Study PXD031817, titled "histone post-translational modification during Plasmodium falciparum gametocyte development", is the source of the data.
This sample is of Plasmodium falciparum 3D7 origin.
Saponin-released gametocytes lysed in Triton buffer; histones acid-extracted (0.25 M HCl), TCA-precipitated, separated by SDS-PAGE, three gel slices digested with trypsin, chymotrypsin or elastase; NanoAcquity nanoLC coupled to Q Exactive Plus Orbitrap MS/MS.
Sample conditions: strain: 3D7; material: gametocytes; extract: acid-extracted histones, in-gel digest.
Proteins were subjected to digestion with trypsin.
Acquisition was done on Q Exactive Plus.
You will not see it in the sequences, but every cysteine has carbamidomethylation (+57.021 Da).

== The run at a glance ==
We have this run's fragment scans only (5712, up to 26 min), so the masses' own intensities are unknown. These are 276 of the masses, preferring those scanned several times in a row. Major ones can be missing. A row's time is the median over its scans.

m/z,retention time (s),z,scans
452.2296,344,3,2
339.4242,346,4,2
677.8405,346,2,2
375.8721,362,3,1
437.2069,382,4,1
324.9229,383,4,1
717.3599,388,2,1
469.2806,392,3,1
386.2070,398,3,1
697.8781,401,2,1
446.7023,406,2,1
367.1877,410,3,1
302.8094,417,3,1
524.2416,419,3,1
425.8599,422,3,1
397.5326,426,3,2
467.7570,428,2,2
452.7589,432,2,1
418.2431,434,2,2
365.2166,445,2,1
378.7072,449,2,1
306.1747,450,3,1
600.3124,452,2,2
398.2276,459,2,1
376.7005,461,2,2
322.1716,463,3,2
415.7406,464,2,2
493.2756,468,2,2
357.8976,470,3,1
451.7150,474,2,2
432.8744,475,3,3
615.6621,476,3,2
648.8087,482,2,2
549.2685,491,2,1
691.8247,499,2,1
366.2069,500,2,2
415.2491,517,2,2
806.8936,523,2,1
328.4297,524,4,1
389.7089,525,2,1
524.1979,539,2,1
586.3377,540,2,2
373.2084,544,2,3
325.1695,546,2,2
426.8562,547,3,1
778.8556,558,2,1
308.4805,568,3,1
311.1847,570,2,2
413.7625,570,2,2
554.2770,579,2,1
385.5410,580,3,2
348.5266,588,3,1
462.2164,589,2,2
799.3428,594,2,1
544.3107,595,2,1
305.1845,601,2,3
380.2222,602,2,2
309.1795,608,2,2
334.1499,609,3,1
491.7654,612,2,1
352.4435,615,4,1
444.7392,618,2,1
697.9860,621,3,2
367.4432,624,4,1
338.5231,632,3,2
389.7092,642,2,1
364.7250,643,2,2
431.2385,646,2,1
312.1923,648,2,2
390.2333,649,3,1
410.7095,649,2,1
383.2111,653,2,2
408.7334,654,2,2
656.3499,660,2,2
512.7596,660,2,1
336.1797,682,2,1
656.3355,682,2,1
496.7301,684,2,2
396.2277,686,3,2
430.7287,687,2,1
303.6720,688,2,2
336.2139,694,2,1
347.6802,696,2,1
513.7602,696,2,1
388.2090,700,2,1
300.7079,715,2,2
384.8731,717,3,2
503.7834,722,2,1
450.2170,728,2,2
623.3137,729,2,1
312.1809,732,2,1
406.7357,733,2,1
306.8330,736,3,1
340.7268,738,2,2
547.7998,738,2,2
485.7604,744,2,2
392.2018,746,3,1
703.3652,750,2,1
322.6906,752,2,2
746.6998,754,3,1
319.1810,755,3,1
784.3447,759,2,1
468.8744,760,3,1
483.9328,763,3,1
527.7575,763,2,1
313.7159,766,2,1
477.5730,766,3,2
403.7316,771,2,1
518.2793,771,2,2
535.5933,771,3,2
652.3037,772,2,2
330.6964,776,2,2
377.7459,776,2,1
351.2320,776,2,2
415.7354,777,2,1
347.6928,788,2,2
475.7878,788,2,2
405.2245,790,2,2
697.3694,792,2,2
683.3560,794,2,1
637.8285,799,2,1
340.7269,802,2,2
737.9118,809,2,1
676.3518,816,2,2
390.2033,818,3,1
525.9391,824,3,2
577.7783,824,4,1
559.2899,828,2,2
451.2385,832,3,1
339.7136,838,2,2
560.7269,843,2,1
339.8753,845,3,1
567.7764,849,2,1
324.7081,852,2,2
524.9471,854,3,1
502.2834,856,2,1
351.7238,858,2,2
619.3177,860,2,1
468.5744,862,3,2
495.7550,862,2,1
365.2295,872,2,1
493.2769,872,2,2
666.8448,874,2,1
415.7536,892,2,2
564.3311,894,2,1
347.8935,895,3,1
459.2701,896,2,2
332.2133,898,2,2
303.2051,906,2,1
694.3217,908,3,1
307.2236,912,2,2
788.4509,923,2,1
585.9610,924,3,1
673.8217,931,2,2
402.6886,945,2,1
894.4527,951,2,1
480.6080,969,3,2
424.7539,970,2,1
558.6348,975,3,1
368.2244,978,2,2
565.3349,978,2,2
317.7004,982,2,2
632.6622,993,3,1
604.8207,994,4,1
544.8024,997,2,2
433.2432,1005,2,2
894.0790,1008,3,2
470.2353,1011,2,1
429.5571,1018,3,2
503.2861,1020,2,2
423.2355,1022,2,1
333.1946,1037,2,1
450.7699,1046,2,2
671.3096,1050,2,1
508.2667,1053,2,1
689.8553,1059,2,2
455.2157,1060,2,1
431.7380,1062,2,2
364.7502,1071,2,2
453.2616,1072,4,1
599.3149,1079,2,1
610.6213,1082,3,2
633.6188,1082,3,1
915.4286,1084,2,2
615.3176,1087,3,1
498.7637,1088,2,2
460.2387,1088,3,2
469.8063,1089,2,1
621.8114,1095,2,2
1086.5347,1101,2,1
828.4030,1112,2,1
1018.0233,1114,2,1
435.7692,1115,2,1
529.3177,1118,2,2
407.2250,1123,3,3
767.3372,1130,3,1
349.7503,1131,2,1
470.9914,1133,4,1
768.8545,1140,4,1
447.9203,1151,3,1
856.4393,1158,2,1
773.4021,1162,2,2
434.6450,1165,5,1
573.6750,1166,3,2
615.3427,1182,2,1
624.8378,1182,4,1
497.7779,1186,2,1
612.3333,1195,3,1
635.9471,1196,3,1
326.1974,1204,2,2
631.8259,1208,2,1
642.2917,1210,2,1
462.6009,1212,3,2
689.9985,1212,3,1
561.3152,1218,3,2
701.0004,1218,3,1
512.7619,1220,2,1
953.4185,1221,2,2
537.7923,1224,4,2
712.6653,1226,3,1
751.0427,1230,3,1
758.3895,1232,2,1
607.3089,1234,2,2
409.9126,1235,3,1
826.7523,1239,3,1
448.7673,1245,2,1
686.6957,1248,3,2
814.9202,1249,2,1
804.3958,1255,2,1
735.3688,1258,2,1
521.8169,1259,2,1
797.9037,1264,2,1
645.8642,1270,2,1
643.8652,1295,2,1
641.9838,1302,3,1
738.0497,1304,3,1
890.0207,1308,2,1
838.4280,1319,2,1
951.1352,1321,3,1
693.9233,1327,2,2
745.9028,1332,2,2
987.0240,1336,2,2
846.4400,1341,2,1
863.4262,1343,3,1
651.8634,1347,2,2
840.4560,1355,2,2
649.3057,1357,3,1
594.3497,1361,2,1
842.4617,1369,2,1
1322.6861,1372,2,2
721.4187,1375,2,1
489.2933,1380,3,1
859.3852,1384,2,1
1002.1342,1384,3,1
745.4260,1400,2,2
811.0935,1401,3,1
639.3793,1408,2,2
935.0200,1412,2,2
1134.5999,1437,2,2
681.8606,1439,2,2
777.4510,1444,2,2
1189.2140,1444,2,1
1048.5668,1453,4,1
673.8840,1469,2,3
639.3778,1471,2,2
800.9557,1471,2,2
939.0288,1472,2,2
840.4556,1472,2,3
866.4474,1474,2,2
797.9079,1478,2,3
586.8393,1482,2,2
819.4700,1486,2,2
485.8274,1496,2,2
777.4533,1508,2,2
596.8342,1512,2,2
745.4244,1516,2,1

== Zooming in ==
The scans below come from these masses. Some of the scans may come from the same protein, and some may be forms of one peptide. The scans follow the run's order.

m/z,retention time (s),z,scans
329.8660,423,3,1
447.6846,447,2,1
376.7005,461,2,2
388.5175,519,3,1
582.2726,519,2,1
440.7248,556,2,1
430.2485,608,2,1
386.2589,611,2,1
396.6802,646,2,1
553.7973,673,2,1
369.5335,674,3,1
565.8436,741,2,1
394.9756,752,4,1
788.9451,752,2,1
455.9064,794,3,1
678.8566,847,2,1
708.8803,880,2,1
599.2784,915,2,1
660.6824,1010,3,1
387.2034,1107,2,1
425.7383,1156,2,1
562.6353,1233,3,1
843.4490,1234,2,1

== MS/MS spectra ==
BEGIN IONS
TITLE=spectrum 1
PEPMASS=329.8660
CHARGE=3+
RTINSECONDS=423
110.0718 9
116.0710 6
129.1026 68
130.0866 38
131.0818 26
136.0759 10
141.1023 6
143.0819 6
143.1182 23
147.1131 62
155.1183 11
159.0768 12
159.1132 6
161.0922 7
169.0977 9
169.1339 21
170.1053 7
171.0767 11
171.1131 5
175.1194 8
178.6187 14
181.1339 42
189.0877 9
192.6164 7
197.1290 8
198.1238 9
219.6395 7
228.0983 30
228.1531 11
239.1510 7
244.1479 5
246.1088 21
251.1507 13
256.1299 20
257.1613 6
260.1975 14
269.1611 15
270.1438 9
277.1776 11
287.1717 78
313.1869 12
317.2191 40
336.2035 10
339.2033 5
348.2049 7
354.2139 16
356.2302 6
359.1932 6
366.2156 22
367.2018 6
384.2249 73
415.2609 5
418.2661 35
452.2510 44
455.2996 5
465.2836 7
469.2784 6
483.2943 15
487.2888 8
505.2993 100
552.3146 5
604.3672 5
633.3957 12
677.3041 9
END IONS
Shortlist: {"KSAPVSTGIK": "99%"}
Peak identities:
  129.10 y_1-18
  130.09 y_1-17
  131.08 SA-28 internal
  141.10 AP-28 internal
  143.12 GI-28 internal
  147.11 y_1
  159.08 SA internal
  159.11 y_3(2+)
  161.09 ST-28 internal
  169.10 AP internal
  169.13 PV-28 internal
  171.08 ST-18 internal
  171.11 GI internal
  189.09 ST internal
  192.62 b_4(2+)
  197.13 PV internal
  198.12 b_2-18
  228.10 STG-18 internal
  244.15 y_5-18(2+)
  246.11 STG internal
  256.13 SAP internal
  260.20 y_2
  269.16 b_3-18
  270.14 b_3-17
  287.17 b_3
  317.22 y_3
  356.23 a_4
  359.19 STGI internal
  366.22 b_4-18
  367.20 b_4-17
  384.22 b_4
  418.27 y_4
  455.30 a_5
  465.28 b_5-18
  483.29 b_5
  487.29 y_5-18
  505.30 y_5
  552.31 b_6-18
  604.37 y_6

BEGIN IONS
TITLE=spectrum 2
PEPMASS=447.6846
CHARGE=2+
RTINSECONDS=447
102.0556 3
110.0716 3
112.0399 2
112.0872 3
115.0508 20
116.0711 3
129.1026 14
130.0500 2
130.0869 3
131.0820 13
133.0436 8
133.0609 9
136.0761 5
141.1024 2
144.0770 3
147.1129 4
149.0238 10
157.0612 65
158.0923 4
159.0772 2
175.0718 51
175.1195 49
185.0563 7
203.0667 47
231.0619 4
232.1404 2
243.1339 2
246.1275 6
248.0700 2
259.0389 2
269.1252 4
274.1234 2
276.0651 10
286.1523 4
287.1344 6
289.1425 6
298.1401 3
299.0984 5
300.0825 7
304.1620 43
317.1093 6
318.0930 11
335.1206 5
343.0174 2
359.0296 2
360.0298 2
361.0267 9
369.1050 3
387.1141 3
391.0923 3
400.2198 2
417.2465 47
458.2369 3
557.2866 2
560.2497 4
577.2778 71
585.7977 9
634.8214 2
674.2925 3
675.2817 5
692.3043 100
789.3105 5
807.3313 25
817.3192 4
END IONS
Shortlist: {"SDDCIER": "99%"}
Peak identities:
  102.06 imm. E
  112.09 imm. R-17
  133.04 imm. C(cam)
  158.09 y_1-17
  175.07 a_2
  175.12 y_1
  185.06 b_2-18
  203.07 b_2
  231.06 DD internal
  243.13 IE internal
  246.13 CI-28 internal
  248.07 DC-28 internal
  274.12 CI internal
  276.07 DC internal
  286.15 y_2-18
  287.13 y_2-17
  289.14 y_4(2+)
  300.08 b_3-18
  304.16 y_2
  318.09 b_3
  391.09 DDC internal
  400.22 y_3-17
  417.25 y_3
  560.25 y_4-17
  577.28 y_4
  674.29 y_5-18
  675.28 y_5-17
  692.30 y_5
  807.33 y_6

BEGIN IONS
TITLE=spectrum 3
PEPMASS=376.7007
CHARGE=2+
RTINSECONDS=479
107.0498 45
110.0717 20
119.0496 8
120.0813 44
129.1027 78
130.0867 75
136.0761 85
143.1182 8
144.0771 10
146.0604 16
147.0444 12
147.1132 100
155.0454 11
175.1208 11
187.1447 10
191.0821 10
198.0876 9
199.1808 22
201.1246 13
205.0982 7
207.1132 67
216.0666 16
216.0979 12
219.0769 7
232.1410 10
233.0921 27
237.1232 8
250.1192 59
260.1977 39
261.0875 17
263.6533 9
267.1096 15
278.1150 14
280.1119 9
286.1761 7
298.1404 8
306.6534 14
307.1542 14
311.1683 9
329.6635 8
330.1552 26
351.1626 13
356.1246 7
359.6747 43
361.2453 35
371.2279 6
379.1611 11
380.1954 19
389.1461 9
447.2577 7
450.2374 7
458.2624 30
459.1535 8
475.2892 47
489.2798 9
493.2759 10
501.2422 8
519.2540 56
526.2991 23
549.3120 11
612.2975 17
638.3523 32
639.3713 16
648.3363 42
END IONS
Shortlist: not identified

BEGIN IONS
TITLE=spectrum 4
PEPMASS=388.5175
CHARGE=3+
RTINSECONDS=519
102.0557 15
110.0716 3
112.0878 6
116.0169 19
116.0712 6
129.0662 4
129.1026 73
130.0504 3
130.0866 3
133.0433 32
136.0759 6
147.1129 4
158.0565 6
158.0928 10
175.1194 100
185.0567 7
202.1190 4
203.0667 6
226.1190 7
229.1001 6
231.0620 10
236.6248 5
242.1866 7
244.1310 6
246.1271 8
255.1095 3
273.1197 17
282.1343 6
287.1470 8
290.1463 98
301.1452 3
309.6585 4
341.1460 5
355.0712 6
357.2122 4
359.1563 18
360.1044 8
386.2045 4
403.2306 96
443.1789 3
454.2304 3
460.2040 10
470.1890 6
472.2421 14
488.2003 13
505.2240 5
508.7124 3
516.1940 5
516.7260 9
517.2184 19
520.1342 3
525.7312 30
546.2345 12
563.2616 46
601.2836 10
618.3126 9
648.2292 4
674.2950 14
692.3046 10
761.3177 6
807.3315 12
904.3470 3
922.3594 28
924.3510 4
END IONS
Shortlist: {"IKDDECIDR": "99%"}
Peak identities:
  102.06 imm. E
  112.09 imm. R-17
  133.04 imm. C(cam)
  158.09 y_1-17
  175.12 y_1
  202.12 y_3(2+)
  203.07 DD-28 internal
  231.06 DD internal
  236.62 b_4(2+)
  242.19 b_2
  244.13 KD internal
  273.12 y_2-17
  282.13 y_4(2+)
  290.15 y_2
  301.15 b_5(2+)
  357.21 b_3
  359.16 KDD internal
  360.10 DDE internal
  386.20 y_3-17
  403.23 y_3
  454.23 b_4-18
  472.24 b_4
  488.20 KDDE internal
  516.73 y_8-18(2+)
  517.22 y_8-17(2+)
  520.13 DDEC internal
  525.73 y_8(2+)
  546.23 y_4-17
  563.26 y_4
  601.28 b_5
  674.30 y_5-18
  692.30 y_5
  761.32 b_6
  807.33 y_6
  904.35 y_7-18
  922.36 y_7

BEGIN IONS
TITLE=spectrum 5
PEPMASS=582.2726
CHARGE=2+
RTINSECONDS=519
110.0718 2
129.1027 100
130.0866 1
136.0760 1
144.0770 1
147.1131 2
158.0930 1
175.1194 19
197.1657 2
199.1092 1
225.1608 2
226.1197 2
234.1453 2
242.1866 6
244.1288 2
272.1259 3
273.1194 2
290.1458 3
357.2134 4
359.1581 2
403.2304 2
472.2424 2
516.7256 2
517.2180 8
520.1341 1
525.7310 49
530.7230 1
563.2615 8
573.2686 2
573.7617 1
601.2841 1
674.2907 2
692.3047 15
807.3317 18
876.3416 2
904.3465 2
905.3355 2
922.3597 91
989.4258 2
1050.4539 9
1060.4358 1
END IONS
The same neutral mass as scan 4, at another charge and at about the same time. The peaks in common include that scan's y_1, y_2, y_3, y_4, y_5, y_6, y_7 and y_8(2+).
Shortlist: {"IKDDECIDR": "99%"}
Peak identities:
  158.09 y_1-17
  175.12 y_1
  225.16 b_2-17
  242.19 b_2
  244.13 KD internal
  273.12 y_2-17
  290.15 y_2
  357.21 b_3
  359.16 KDD internal
  403.23 y_3
  472.24 b_4
  516.73 y_8-18(2+)
  517.22 y_8-17(2+)
  520.13 DDEC internal
  525.73 y_8(2+)
  563.26 y_4
  573.27 precursor-18(2+)
  573.76 precursor-17(2+)
  601.28 b_5
  674.29 y_5-18
  692.30 y_5
  807.33 y_6
  904.35 y_7-18
  905.34 y_7-17
  922.36 y_7
  989.43 b_8
  1050.45 y_8

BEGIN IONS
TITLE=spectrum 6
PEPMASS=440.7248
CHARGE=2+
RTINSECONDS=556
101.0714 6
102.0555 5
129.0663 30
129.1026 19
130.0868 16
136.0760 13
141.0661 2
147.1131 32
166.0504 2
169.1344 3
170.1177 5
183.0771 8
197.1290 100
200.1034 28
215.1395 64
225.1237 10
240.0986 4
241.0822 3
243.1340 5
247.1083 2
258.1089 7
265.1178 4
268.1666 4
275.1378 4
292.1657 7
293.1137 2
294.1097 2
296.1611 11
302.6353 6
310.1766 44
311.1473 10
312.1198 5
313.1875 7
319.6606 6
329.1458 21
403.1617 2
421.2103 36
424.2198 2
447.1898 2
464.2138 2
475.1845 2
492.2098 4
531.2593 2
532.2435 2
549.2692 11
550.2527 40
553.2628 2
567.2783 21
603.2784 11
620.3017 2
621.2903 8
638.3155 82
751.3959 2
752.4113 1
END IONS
Shortlist: {"EIAQEYK": "90%"}
Peak identities:
  101.07 imm. Q
  102.06 a_1
  129.10 y_1-18
  130.09 y_1-17
  136.08 imm. Y
  147.11 y_1
  200.10 AQ internal
  215.14 a_2
  225.12 b_2-18
  240.10 QE-18 internal
  243.13 b_2
  258.11 QE internal
  265.12 EY-28 internal
  275.14 y_4-18(2+)
  292.17 y_2-18
  293.11 EY internal
  296.16 b_3-18
  310.18 y_2
  311.15 y_5-17(2+)
  313.19 IAQ internal
  319.66 y_5(2+)
  329.15 AQE internal
  421.21 y_3-18
  424.22 b_4-18
  492.21 AQEY internal
  549.27 y_4-18
  550.25 y_4-17
  553.26 b_5-18
  567.28 y_4
  620.30 y_5-18
  621.29 y_5-17
  638.32 y_5
  751.40 y_6

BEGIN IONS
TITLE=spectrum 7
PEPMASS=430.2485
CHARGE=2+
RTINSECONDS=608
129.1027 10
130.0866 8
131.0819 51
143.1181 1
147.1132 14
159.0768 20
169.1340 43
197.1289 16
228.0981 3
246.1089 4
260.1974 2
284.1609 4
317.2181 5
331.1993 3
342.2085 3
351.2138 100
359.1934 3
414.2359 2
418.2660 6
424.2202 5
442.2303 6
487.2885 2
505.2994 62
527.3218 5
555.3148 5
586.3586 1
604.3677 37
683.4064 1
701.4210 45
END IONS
Relative to scan 1, this peptide measures about 128.09 Da lighter. The peaks in common include scan 1's y_1, y_2, y_3, y_4, y_5 and y_6. Moved by the same mass: that scan's b_3 to 159.08 (b_2 here).
Shortlist: {"SAPVSTGIK": "99%"}
Peak identities:
  129.10 y_1-18
  130.09 y_1-17
  131.08 a_2
  147.11 y_1
  159.08 b_2
  169.13 PV-28 internal
  197.13 PV internal
  228.10 STG-18 internal
  246.11 STG internal
  260.20 y_2
  284.16 PVS internal
  317.22 y_3
  342.21 y_7-18(2+)
  351.21 y_7(2+)
  359.19 STGI internal
  414.24 a_5
  418.27 y_4
  424.22 b_5-18
  442.23 b_5
  487.29 y_5-18
  505.30 y_5
  555.31 PVSTGI internal
  586.36 y_6-18
  604.37 y_6
  683.41 y_7-18
  701.42 y_7

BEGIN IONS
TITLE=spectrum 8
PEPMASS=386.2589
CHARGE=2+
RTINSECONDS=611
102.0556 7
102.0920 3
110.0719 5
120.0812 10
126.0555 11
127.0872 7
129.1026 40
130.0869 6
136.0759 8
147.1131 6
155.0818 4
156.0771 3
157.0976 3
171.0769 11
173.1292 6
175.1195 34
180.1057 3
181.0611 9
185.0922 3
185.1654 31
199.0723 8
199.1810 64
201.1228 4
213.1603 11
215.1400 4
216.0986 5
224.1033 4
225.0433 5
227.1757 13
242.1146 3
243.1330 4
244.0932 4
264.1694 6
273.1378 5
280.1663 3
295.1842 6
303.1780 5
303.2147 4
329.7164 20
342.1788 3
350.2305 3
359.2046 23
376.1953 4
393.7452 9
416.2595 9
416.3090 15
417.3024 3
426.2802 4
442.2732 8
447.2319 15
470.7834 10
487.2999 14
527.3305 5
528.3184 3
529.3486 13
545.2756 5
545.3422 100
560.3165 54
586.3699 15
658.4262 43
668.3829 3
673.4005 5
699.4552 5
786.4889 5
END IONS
Shortlist: {"LLGLISR": "5%", "LIGLISR": "5%", "LLGLLSR": "5%", "LIGLLSR": "5%"}
Peak identities (best match):
  175.12 y_1
  199.18 a_2
  227.18 b_2
  264.17 y_5-18(2+)
  329.72 y_6(2+)
  527.33 y_5-18
  528.32 y_5-17
  545.34 y_5
  658.43 y_6

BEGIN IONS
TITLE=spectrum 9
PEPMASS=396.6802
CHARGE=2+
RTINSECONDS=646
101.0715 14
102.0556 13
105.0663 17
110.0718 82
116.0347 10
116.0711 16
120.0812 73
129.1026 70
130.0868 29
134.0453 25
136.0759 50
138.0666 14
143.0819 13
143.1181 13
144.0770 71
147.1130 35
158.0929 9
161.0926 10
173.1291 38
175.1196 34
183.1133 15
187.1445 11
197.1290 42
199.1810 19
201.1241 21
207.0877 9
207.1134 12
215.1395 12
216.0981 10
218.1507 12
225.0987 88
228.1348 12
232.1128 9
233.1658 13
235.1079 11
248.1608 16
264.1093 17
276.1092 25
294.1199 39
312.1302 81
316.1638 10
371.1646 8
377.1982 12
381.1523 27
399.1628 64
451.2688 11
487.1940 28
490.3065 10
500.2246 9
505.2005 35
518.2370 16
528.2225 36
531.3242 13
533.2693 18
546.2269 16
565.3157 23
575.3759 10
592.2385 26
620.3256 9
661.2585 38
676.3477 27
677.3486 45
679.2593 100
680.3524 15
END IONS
Shortlist: {"ISSHSFD": "95%"}
Peak identities:
  110.07 imm. H
  116.03 y_1-18
  120.08 imm. F
  134.05 y_1
  173.13 a_2
  183.11 b_2-18
  201.12 b_2
  294.12 SSH-18 internal
  312.13 SSH internal
  399.16 SSHS internal
  487.19 y_4-18
  505.20 y_4
  592.24 y_5
  661.26 y_6-18

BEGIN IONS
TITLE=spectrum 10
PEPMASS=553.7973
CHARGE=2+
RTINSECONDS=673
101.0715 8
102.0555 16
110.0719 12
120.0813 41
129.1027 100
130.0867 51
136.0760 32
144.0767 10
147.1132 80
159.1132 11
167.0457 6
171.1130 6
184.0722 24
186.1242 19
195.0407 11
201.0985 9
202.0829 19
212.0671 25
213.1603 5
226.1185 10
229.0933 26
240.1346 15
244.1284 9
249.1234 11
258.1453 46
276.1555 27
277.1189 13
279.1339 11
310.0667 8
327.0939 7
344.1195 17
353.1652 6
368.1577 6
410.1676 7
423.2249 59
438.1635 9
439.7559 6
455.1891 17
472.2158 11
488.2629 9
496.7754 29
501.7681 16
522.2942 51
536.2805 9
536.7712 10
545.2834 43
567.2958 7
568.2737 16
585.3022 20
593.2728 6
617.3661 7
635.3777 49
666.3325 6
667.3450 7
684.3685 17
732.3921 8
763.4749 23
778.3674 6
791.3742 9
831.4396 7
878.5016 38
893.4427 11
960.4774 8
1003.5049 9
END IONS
Shortlist: {"NNDKIVFEK": "99%"}
Peak identities:
  102.06 imm. E
  120.08 imm. F
  129.10 y_1-18
  130.09 y_1-17
  147.11 y_1
  201.10 a_2
  212.07 b_2-17
  213.16 IV internal
  229.09 b_2
  244.13 DK internal
  249.12 FE-28 internal
  258.15 y_2-18
  276.16 y_2
  277.12 FE internal
  327.09 b_3-17
  344.12 b_3
  423.22 y_3
  439.76 y_7(2+)
  455.19 b_4-17
  472.22 b_4
  488.26 y_8-17(2+)
  496.78 y_8(2+)
  522.29 y_4
  545.28 precursor-17(2+)
  567.30 b_5-18
  568.27 b_5-17
  585.30 b_5
  617.37 y_5-18
  635.38 y_5
  667.35 b_6-17
  684.37 b_6
  763.47 y_6
  831.44 b_7
  878.50 y_7
  960.48 b_8

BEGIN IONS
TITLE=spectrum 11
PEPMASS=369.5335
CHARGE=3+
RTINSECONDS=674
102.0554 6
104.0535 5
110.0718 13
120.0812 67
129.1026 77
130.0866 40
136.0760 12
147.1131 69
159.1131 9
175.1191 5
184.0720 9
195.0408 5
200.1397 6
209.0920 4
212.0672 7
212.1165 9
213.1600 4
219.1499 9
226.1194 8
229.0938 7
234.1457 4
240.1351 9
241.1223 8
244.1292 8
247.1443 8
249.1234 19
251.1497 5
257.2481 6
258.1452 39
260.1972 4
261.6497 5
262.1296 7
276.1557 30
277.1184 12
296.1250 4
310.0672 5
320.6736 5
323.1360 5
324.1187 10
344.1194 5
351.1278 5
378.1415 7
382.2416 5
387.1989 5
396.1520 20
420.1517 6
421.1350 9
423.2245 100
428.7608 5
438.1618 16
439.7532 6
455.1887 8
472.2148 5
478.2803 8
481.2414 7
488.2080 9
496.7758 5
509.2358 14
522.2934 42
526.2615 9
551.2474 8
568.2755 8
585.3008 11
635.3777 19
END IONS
The same neutral mass as scan 10, in a different charge state and at about the same time. Shared peaks include scan 10's b_5, y_1, y_2, y_3, y_4, y_5, y_7(2+) and y_8(2+).
Shortlist: {"NNDKIVFEK": "99%"}
Peak identities:
  102.06 imm. E
  120.08 imm. F
  129.10 y_1-18
  130.09 y_1-17
  147.11 y_1
  212.07 b_2-17
  212.12 y_3(2+)
  213.16 IV internal
  219.15 VF-28 internal
  229.09 b_2
  244.13 DK internal
  247.14 VF internal
  249.12 FE-28 internal
  258.15 y_2-18
  261.65 y_4(2+)
  276.16 y_2
  277.12 FE internal
  344.12 b_3
  382.24 y_6(2+)
  423.22 y_3
  439.75 y_7(2+)
  455.19 b_4-17
  472.21 b_4
  496.78 y_8(2+)
  522.29 y_4
  568.28 b_5-17
  585.30 b_5
  635.38 y_5

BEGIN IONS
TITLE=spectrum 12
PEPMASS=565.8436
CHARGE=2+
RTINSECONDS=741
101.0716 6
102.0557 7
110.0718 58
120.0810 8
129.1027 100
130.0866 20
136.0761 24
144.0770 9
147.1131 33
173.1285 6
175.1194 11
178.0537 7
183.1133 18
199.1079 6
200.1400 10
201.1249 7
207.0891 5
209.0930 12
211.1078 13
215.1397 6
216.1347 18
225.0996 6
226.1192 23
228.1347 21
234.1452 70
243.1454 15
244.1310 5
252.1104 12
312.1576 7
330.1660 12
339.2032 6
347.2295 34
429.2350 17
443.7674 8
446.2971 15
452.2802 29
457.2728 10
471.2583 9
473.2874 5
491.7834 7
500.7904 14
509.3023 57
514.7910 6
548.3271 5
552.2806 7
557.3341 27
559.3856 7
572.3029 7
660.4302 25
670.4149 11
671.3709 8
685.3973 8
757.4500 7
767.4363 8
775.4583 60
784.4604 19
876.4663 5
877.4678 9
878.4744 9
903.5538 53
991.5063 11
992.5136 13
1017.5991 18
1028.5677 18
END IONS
Shortlist: {"INKDTLVISK": "99%"}
Peak identities:
  129.10 y_1-18
  130.09 y_1-17
  147.11 y_1
  173.13 IS-28 internal
  183.11 IS-18 internal
  200.14 a_2
  201.12 IS internal
  211.11 b_2-17
  215.14 TL internal
  216.13 y_2-18
  228.13 b_2
  234.15 y_2
  243.15 NK internal
  244.13 KD internal
  312.16 DTL-18 internal
  330.17 DTL internal
  339.20 b_3-17
  347.23 y_3
  429.24 DTLV internal
  443.77 y_8-17(2+)
  446.30 y_4
  452.28 y_8(2+)
  471.26 b_4
  500.79 y_9-17(2+)
  509.30 y_9(2+)
  557.33 precursor-17(2+)
  559.39 y_5
  572.30 b_5
  660.43 y_6
  757.45 y_7-18
  767.44 b_7-17
  775.46 y_7
  784.46 b_7
  903.55 y_8
  1017.60 y_9

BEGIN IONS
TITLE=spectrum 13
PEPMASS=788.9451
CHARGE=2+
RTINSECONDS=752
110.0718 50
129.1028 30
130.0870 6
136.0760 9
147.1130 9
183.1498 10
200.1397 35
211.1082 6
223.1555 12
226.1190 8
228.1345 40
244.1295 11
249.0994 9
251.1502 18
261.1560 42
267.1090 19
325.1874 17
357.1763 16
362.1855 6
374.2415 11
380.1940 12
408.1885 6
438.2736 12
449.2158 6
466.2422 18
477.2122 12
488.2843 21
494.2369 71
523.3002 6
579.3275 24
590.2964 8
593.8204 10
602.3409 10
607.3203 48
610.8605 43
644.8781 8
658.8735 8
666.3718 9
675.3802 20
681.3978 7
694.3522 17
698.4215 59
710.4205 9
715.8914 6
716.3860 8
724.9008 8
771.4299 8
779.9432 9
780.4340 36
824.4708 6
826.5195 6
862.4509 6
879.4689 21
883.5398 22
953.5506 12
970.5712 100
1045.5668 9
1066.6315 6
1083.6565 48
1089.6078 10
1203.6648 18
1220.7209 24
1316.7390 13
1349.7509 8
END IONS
Shortlist: {"NLEHISGKPININK": "99%"}
Peak identities:
  110.07 imm. H
  129.10 y_1-18
  130.09 y_1-17
  147.11 y_1
  200.14 a_2
  211.11 b_2-17
  223.16 HI-28 internal
  228.13 b_2
  244.13 y_2-17
  249.10 EH-18 internal
  251.15 HI internal
  261.16 y_2
  267.11 EH internal
  325.19 PIN internal
  357.18 b_3
  362.19 LEH-18 internal
  374.24 y_3
  380.19 LEH internal
  438.27 PINI internal
  466.24 a_4
  477.21 b_4-17
  488.28 y_4
  494.24 b_4
  579.33 a_5
  590.30 b_5-17
  593.82 b_11-17(2+)
  602.34 y_11-17(2+)
  607.32 b_5
  610.86 y_11(2+)
  658.87 b_12(2+)
  666.37 y_12-18(2+)
  675.38 y_12(2+)
  681.40 y_6-17
  694.35 b_6
  698.42 y_6
  715.89 b_13(2+)
  779.94 precursor-18(2+)
  780.43 precursor-17(2+)
  826.52 y_7
  862.45 b_8-17
  879.47 b_8
  883.54 y_8
  953.55 y_9-17
  970.57 y_9
  1066.63 y_10-17
  1083.66 y_10
  1089.61 b_10
  1203.66 b_11
  1220.72 y_11
  1316.74 b_12
  1349.75 y_12

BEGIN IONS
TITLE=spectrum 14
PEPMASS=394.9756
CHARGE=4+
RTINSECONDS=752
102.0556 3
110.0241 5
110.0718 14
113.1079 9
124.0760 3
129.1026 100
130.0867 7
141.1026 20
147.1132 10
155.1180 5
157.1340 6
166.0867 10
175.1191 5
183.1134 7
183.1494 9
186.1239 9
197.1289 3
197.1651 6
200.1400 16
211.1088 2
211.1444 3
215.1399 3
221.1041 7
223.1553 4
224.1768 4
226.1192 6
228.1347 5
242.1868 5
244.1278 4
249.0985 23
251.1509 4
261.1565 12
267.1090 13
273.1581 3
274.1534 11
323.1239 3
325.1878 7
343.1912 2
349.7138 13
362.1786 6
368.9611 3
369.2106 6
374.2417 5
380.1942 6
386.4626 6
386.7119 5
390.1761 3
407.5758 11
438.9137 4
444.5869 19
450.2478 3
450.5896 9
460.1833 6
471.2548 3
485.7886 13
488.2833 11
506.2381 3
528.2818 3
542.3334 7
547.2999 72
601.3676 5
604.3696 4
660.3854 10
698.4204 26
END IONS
Same neutral mass as scan 13, in a different charge state and at about the same time. Recurring here: scan 13's b_2, y_1, y_2, y_3, y_4 and y_6.
Shortlist: {"NLEHISGKPININK": "99%"}
Peak identities:
  102.06 imm. E
  110.07 imm. H
  129.10 y_1-18
  130.09 y_1-17
  147.11 y_1
  200.14 a_2
  211.11 b_2-17
  228.13 b_2
  244.13 y_2-17
  261.16 y_2
  273.16 SGK internal
  325.19 PIN internal
  349.71 y_6(2+)
  374.24 y_3
  380.19 LEH internal
  407.58 y_11(3+)
  450.59 y_12(3+)
  471.25 y_4-17
  485.79 y_9(2+)
  488.28 y_4
  542.33 y_10(2+)
  601.37 y_5
  698.42 y_6

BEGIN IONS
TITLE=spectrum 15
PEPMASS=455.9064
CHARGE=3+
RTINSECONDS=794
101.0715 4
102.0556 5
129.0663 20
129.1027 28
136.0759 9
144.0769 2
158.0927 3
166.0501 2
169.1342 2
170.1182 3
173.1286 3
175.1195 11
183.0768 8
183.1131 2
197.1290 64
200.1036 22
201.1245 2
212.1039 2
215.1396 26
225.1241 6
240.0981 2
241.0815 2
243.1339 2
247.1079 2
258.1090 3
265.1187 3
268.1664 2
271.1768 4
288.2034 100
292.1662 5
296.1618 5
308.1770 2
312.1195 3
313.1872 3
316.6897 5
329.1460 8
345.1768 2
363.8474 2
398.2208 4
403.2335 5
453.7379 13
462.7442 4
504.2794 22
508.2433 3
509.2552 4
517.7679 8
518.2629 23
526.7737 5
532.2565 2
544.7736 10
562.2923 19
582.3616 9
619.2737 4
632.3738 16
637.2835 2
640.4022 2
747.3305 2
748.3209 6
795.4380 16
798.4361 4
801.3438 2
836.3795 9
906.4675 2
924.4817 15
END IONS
Against scan 6, the neutral mass is about 485.26 Da heavier. The peaks in common include that scan's b_2. Shifted by that mass, divided by the ion's charge: scan 6's y_1 to 632.37 (y_5 here), y_2 to 795.44 (y_6 here), y_5(2+) to 562.29 (y_9(2+) here).
Shortlist: {"EIAQEYKTDLR": "99%"}
Peak identities:
  101.07 imm. Q
  102.06 a_1
  136.08 imm. Y
  158.09 y_1-17
  175.12 y_1
  200.10 AQ internal
  215.14 a_2
  225.12 b_2-18
  240.10 QE-18 internal
  243.13 b_2
  258.11 QE internal
  271.18 y_2-17
  288.20 y_2
  292.17 YK internal
  296.16 b_3-18
  308.18 y_5-17(2+)
  313.19 IAQ internal
  316.69 y_5(2+)
  329.15 AQE internal
  345.18 KTD internal
  398.22 y_6(2+)
  403.23 y_3
  453.74 y_7-18(2+)
  462.74 y_7(2+)
  504.28 y_4
  508.24 YKTD internal
  517.77 y_8-18(2+)
  518.26 y_8-17(2+)
  526.77 y_8(2+)
  562.29 y_9(2+)
  632.37 y_5
  795.44 y_6
  906.47 y_7-18
  924.48 y_7

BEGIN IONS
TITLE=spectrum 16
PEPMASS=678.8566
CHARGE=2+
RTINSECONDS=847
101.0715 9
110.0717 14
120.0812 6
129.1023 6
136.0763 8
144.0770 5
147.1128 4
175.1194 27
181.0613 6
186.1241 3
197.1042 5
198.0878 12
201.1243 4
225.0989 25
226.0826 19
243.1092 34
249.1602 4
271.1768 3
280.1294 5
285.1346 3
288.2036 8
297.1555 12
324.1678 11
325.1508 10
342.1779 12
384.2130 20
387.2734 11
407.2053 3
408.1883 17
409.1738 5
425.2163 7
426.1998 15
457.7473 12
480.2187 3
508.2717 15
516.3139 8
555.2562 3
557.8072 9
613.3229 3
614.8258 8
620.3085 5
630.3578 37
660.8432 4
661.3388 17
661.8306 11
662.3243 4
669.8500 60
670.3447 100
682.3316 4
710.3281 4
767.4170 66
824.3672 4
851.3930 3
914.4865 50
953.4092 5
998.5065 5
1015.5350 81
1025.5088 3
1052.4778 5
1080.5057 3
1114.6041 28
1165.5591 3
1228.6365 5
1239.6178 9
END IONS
Shortlist: {"QNVTFHNEVLR": "99%"}
Peak identities:
  101.07 a_1
  110.07 imm. H
  120.08 imm. F
  175.12 y_1
  201.12 VT internal
  225.10 b_2-18
  226.08 b_2-17
  243.11 b_2
  271.18 y_2-17
  285.13 FH internal
  288.20 y_2
  324.17 b_3-18
  325.15 b_3-17
  342.18 b_3
  384.21 y_6(2+)
  387.27 y_3
  425.22 b_4-18
  426.20 b_4-17
  457.75 y_7(2+)
  480.22 HNEV internal
  508.27 y_8(2+)
  516.31 y_4
  557.81 y_9(2+)
  614.83 y_10(2+)
  630.36 y_5
  669.85 precursor-18(2+)
  670.34 precursor-17(2+)
  710.33 b_6-17
  767.42 y_6
  824.37 b_7-17
  914.49 y_7
  953.41 b_8-17
  998.51 y_8-17
  1015.54 y_8
  1052.48 b_9-17
  1114.60 y_9
  1165.56 b_10-17
  1228.64 y_10

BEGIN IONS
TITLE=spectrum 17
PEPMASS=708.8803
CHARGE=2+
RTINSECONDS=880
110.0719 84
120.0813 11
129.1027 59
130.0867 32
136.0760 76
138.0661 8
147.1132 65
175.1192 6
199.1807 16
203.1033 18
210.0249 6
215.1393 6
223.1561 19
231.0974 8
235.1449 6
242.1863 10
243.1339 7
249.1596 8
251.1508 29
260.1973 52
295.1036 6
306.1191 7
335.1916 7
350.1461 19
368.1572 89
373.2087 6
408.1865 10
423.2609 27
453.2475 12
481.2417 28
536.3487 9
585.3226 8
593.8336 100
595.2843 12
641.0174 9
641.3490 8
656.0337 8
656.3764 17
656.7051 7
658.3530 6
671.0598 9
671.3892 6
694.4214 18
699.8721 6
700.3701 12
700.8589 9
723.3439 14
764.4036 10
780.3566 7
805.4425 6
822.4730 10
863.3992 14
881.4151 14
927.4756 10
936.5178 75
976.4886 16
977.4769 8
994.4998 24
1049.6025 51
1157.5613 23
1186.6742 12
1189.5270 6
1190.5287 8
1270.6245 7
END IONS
Shortlist: {"TEHLNQGTLYLK": "99%"}
Peak identities:
  110.07 imm. H
  129.10 y_1-18
  130.09 y_1-17
  136.08 imm. Y
  147.11 y_1
  203.10 a_2
  215.14 TL internal
  223.16 HL-28 internal
  231.10 b_2
  242.19 y_2-18
  251.15 HL internal
  260.20 y_2
  350.15 b_3-18
  368.16 b_3
  423.26 y_3
  453.25 a_4
  481.24 b_4
  536.35 y_4
  585.32 y_10-17(2+)
  593.83 y_10(2+)
  595.28 b_5
  658.35 y_11(2+)
  694.42 y_6
  699.87 precursor-18(2+)
  700.37 precursor-17(2+)
  723.34 b_6
  805.44 y_7-17
  822.47 y_7
  863.40 b_8-18
  881.42 b_8
  936.52 y_8
  976.49 b_9-18
  977.48 b_9-17
  994.50 b_9
  1049.60 y_9
  1157.56 b_10

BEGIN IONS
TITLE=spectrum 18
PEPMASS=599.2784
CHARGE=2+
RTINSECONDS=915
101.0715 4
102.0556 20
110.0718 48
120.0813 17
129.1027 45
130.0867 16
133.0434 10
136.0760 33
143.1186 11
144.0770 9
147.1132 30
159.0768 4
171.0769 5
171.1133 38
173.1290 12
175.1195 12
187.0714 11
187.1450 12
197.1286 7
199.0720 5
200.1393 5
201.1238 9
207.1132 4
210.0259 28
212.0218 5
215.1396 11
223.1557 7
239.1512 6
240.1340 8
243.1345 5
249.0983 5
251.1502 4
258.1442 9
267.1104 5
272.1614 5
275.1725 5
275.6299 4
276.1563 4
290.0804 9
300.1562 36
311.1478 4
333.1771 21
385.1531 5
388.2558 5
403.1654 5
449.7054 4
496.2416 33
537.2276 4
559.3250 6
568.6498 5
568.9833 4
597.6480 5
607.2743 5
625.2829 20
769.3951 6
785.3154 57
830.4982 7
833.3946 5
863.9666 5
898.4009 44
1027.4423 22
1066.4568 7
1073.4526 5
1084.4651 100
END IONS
Shortlist: {"IGELCEYGEK": "99%"}
Peak identities:
  102.06 imm. E
  129.10 y_1-18
  130.09 y_1-17
  133.04 imm. C(cam)
  136.08 imm. Y
  143.12 a_2
  147.11 y_1
  159.08 GE-28 internal
  171.11 b_2
  187.07 GE internal
  215.14 EL-28 internal
  243.13 EL internal
  258.14 y_2-18
  272.16 a_3
  276.16 y_2
  290.08 CE internal
  300.16 b_3
  333.18 y_3
  385.15 ELC-18 internal
  403.17 ELC internal
  449.71 y_7(2+)
  496.24 y_4
  607.27 y_5-18
  625.28 y_5
  785.32 y_6
  898.40 y_7
  1027.44 y_8
  1066.46 y_9-18
  1084.47 y_9

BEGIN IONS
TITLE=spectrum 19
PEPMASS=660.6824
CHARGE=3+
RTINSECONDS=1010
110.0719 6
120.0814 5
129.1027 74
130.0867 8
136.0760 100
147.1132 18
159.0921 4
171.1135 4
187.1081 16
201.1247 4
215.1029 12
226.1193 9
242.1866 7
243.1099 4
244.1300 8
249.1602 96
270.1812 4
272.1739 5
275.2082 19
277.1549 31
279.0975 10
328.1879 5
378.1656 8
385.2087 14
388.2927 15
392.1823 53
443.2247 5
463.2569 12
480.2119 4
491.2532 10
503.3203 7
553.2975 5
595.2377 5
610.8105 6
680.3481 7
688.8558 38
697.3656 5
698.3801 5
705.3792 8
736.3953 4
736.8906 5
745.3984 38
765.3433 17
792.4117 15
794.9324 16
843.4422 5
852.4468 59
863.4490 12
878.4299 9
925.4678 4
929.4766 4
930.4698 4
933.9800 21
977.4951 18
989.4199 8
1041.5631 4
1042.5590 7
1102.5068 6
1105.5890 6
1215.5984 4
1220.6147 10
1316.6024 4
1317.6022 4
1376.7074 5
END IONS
Shortlist: {"LYDVLGVDKNASSDDIKK": "99%"}
Peak identities:
  129.10 y_1-18
  130.09 y_1-17
  136.08 imm. Y
  147.11 y_1
  171.11 LG internal
  187.11 DV-28 internal
  215.10 DV internal
  242.19 IK internal
  244.13 DK internal
  249.16 a_2
  270.18 VLG internal
  275.21 y_2
  277.15 b_2
  279.10 YD internal
  328.19 DVL internal
  378.17 YDV internal
  385.21 DVLG internal
  388.29 y_3
  392.18 b_3
  463.26 a_4
  491.25 b_4
  503.32 y_4
  553.30 y_10(2+)
  610.81 y_11(2+)
  680.35 y_13-17(2+)
  688.86 y_13(2+)
  705.38 y_6
  736.40 y_14-18(2+)
  736.89 y_14-17(2+)
  745.40 y_14(2+)
  792.41 y_7
  794.93 y_15(2+)
  843.44 y_16-18(2+)
  852.45 y_16(2+)
  863.45 y_8
  925.47 y_17-17(2+)
  933.98 y_17(2+)
  977.50 y_9
  1105.59 y_10
  1220.61 y_11
  1376.71 y_13

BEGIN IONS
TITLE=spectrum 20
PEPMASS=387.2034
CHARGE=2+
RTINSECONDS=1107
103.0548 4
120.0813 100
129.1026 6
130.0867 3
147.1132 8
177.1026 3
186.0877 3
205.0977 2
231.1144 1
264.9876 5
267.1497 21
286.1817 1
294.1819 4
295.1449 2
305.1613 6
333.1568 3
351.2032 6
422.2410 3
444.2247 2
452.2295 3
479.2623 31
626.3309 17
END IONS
Shortlist: {"FFGAGFK": "99%"}
Peak identities:
  120.08 imm. F
  129.10 y_1-18
  130.09 y_1-17
  147.11 y_1
  177.10 FG-28 internal
  186.09 GAG internal
  205.10 FG internal
  267.15 a_2
  294.18 y_2
  295.14 b_2
  333.16 FGAG internal
  351.20 y_3
  422.24 y_4
  479.26 y_5
  626.33 y_6

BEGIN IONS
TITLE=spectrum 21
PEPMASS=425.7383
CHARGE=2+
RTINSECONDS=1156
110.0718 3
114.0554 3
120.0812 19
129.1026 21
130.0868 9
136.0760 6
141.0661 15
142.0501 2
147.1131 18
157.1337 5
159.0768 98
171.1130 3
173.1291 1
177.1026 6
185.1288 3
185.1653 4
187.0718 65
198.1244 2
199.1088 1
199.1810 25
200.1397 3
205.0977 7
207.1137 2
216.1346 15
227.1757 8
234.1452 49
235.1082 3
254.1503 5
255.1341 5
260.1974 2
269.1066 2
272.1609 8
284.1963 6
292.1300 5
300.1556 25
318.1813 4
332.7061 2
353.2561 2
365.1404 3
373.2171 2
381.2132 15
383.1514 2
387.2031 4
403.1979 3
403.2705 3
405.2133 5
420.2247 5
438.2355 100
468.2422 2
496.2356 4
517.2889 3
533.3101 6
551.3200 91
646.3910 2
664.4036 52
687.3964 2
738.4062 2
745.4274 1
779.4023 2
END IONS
Shortlist: {"DALIGFSK": "99%"}
Peak identities:
  120.08 imm. F
  129.10 y_1-18
  130.09 y_1-17
  147.11 y_1
  157.13 AL-28 internal
  159.08 a_2
  171.11 IG internal
  177.10 GF-28 internal
  185.13 AL internal
  187.07 b_2
  199.18 LI-28 internal
  205.10 GF internal
  207.11 FS-28 internal
  216.13 y_2-18
  227.18 LI internal
  234.15 y_2
  235.11 FS internal
  272.16 a_3
  284.20 LIG internal
  292.13 GFS internal
  300.16 b_3
  318.18 IGF internal
  332.71 y_6(2+)
  381.21 y_3
  405.21 IGFS internal
  420.22 y_4-18
  438.24 y_4
  533.31 y_5-18
  551.32 y_5
  646.39 y_6-18
  664.40 y_6

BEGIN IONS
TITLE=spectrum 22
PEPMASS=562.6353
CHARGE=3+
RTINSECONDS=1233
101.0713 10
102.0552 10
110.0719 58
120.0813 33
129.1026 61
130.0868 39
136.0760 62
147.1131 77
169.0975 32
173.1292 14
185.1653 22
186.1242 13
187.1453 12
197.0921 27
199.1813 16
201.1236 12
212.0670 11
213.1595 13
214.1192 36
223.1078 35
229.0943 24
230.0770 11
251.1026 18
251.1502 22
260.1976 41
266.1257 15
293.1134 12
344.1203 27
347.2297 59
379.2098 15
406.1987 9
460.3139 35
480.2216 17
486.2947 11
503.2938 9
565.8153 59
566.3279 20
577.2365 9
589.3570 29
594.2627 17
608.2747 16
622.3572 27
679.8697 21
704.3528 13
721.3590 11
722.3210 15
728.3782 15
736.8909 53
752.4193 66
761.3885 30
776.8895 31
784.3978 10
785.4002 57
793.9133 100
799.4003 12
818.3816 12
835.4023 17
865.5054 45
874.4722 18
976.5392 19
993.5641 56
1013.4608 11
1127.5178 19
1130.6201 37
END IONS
Shortlist: {"VNNDLHQIYEISLK": "99%"}
Peak identities:
  101.07 imm. Q
  102.06 imm. E
  110.07 imm. H
  129.10 y_1-18
  130.09 y_1-17
  136.08 imm. Y
  147.11 y_1
  173.13 IS-28 internal
  186.12 a_2
  197.09 b_2-17
  201.12 IS internal
  214.12 b_2
  229.09 NN internal
  230.08 ND internal
  251.15 LH internal
  260.20 y_2
  266.13 HQ internal
  293.11 YE internal
  344.12 NND internal
  347.23 y_3
  379.21 LHQ internal
  406.20 IYE internal
  460.31 y_4
  480.22 NDLH internal
  565.82 y_9(2+)
  589.36 y_5
  622.36 y_10(2+)
  679.87 y_11(2+)
  728.38 y_12-17(2+)
  736.89 y_12(2+)
  752.42 y_6
  761.39 b_13-18(2+)
  785.40 y_13-17(2+)
  793.91 y_13(2+)
  865.51 y_7
  976.54 y_8-17
  993.56 y_8
  1130.62 y_9

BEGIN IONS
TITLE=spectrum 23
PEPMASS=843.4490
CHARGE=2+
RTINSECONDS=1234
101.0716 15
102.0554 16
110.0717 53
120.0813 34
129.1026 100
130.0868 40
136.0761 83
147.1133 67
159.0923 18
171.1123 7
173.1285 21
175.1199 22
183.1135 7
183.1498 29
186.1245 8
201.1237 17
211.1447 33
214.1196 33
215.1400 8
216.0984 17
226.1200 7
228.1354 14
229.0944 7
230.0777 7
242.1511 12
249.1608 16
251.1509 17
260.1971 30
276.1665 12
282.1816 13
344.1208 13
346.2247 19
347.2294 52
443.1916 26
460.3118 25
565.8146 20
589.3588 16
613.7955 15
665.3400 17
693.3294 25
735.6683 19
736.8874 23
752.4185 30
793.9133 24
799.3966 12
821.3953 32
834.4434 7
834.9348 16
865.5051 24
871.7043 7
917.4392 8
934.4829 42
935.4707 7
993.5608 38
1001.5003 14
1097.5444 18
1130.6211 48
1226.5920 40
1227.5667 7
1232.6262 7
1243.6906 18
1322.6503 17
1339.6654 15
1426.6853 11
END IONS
The same neutral mass as scan 22, in a different charge state and at about the same time. The peaks in common include scan 22's y_5, y_6, y_7, y_8, y_9, y_9(2+), y_12(2+) and y_13(2+).
Shortlist: {"VNNDLHQIYEISLK": "99%"}
Peak identities:
  101.07 imm. Q
  102.06 imm. E
  110.07 imm. H
  129.10 y_1-18
  130.09 y_1-17
  136.08 imm. Y
  147.11 y_1
  173.13 IS-28 internal
  183.11 IS-18 internal
  186.12 a_2
  201.12 IS internal
  214.12 b_2
  229.09 NN internal
  230.08 ND internal
  242.15 QI internal
  251.15 LH internal
  260.20 y_2
  344.12 NND internal
  347.23 y_3
  443.19 b_4
  460.31 y_4
  565.81 y_9(2+)
  589.36 y_5
  613.80 b_10(2+)
  665.34 a_6
  693.33 b_6
  736.89 y_12(2+)
  752.42 y_6
  793.91 y_13(2+)
  821.40 b_7
  834.44 precursor-18(2+)
  834.93 precursor-17(2+)
  865.51 y_7
  917.44 b_8-17
  934.48 b_8
  993.56 y_8
  1097.54 b_9
  1130.62 y_9
  1226.59 b_10
  1243.69 y_10
  1322.65 b_11-17
  1339.67 b_11
  1426.69 b_12

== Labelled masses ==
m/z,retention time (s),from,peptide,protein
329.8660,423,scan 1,KSAPVSTGIK,Histone H3 (C6KT19)
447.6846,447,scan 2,SDDCIER,"DnaJ protein, putative (C6KTC7)"
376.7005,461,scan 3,not assigned,-
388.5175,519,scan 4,IKDDECIDR,"DnaJ protein, putative (C6KTC7)"
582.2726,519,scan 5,IKDDECIDR,"DnaJ protein, putative (C6KTC7)"
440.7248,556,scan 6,EIAQEYK,Histone H3 (C6KT19)
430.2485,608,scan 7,SAPVSTGIK,Histone H3 (C6KT19)
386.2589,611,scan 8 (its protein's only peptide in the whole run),LLGLISR (only a guess),"Rhoptry neck protein 5 (C0H4V4), if the peptide is right (rests on one peptide)"
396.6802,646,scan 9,ISSHSFD,Autophagy-related protein 18 (Q8IJR6)
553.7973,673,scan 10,NNDKIVFEK,"DnaJ protein, putative (C6KTC7)"
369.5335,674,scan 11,NNDKIVFEK,"DnaJ protein, putative (C6KTC7)"
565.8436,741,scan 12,INKDTLVISK,"Transmembrane emp24 domain-containing protein, putative (Q8IDZ5)"
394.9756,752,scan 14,NLEHISGKPININK,"DnaJ protein, putative (C6KTC7)"
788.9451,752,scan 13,NLEHISGKPININK,"DnaJ protein, putative (C6KTC7)"
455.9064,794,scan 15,EIAQEYKTDLR,Histone H3 (C6KT19)
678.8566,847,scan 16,QNVTFHNEVLR,"DnaJ protein, putative (C6KTC7)"
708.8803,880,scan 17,TEHLNQGTLYLK,"Transmembrane emp24 domain-containing protein, putative (Q8IDZ5)"
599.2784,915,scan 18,IGELCEYGEK,"Proliferation-associated protein 2g4, putative (Q8ILI2)"
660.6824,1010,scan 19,LYDVLGVDKNASSDDIKK,"DnaJ protein, putative (C6KTC7)"
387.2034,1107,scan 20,FFGAGFK,"DnaJ protein, putative (C6KTC7)"
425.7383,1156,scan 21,DALIGFSK,"DnaJ protein, putative (C6KTC7)"
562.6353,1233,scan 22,VNNDLHQIYEISLK,"DnaJ protein, putative (C6KTC7)"
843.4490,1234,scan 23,VNNDLHQIYEISLK,"DnaJ protein, putative (C6KTC7)"

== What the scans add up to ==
- Scans 1, 6, 7 and 15: 4 peptides of Histone H3 (PF3D7_0617900, C6KT19). These scans cover residues 28-37 and 74-84 of its 136 residues.
- Scans 2, 4, 5, 10, 11, 13, 14, 16, 19, 20, 21, 22 and 23: 9 peptides of DnaJ protein, putative (PF3D7_0629200, C6KTC7). These scans cover residues 48-65, 137-143, 184-190, 216-224, 257-265 and 293-339 of its 380 residues.
- Scans 12 and 17: 2 peptides of Transmembrane emp24 domain-containing protein, putative (PF3D7_1333300, Q8IDZ5). These scans cover residues 39-48 and 134-145 of its 211 residues.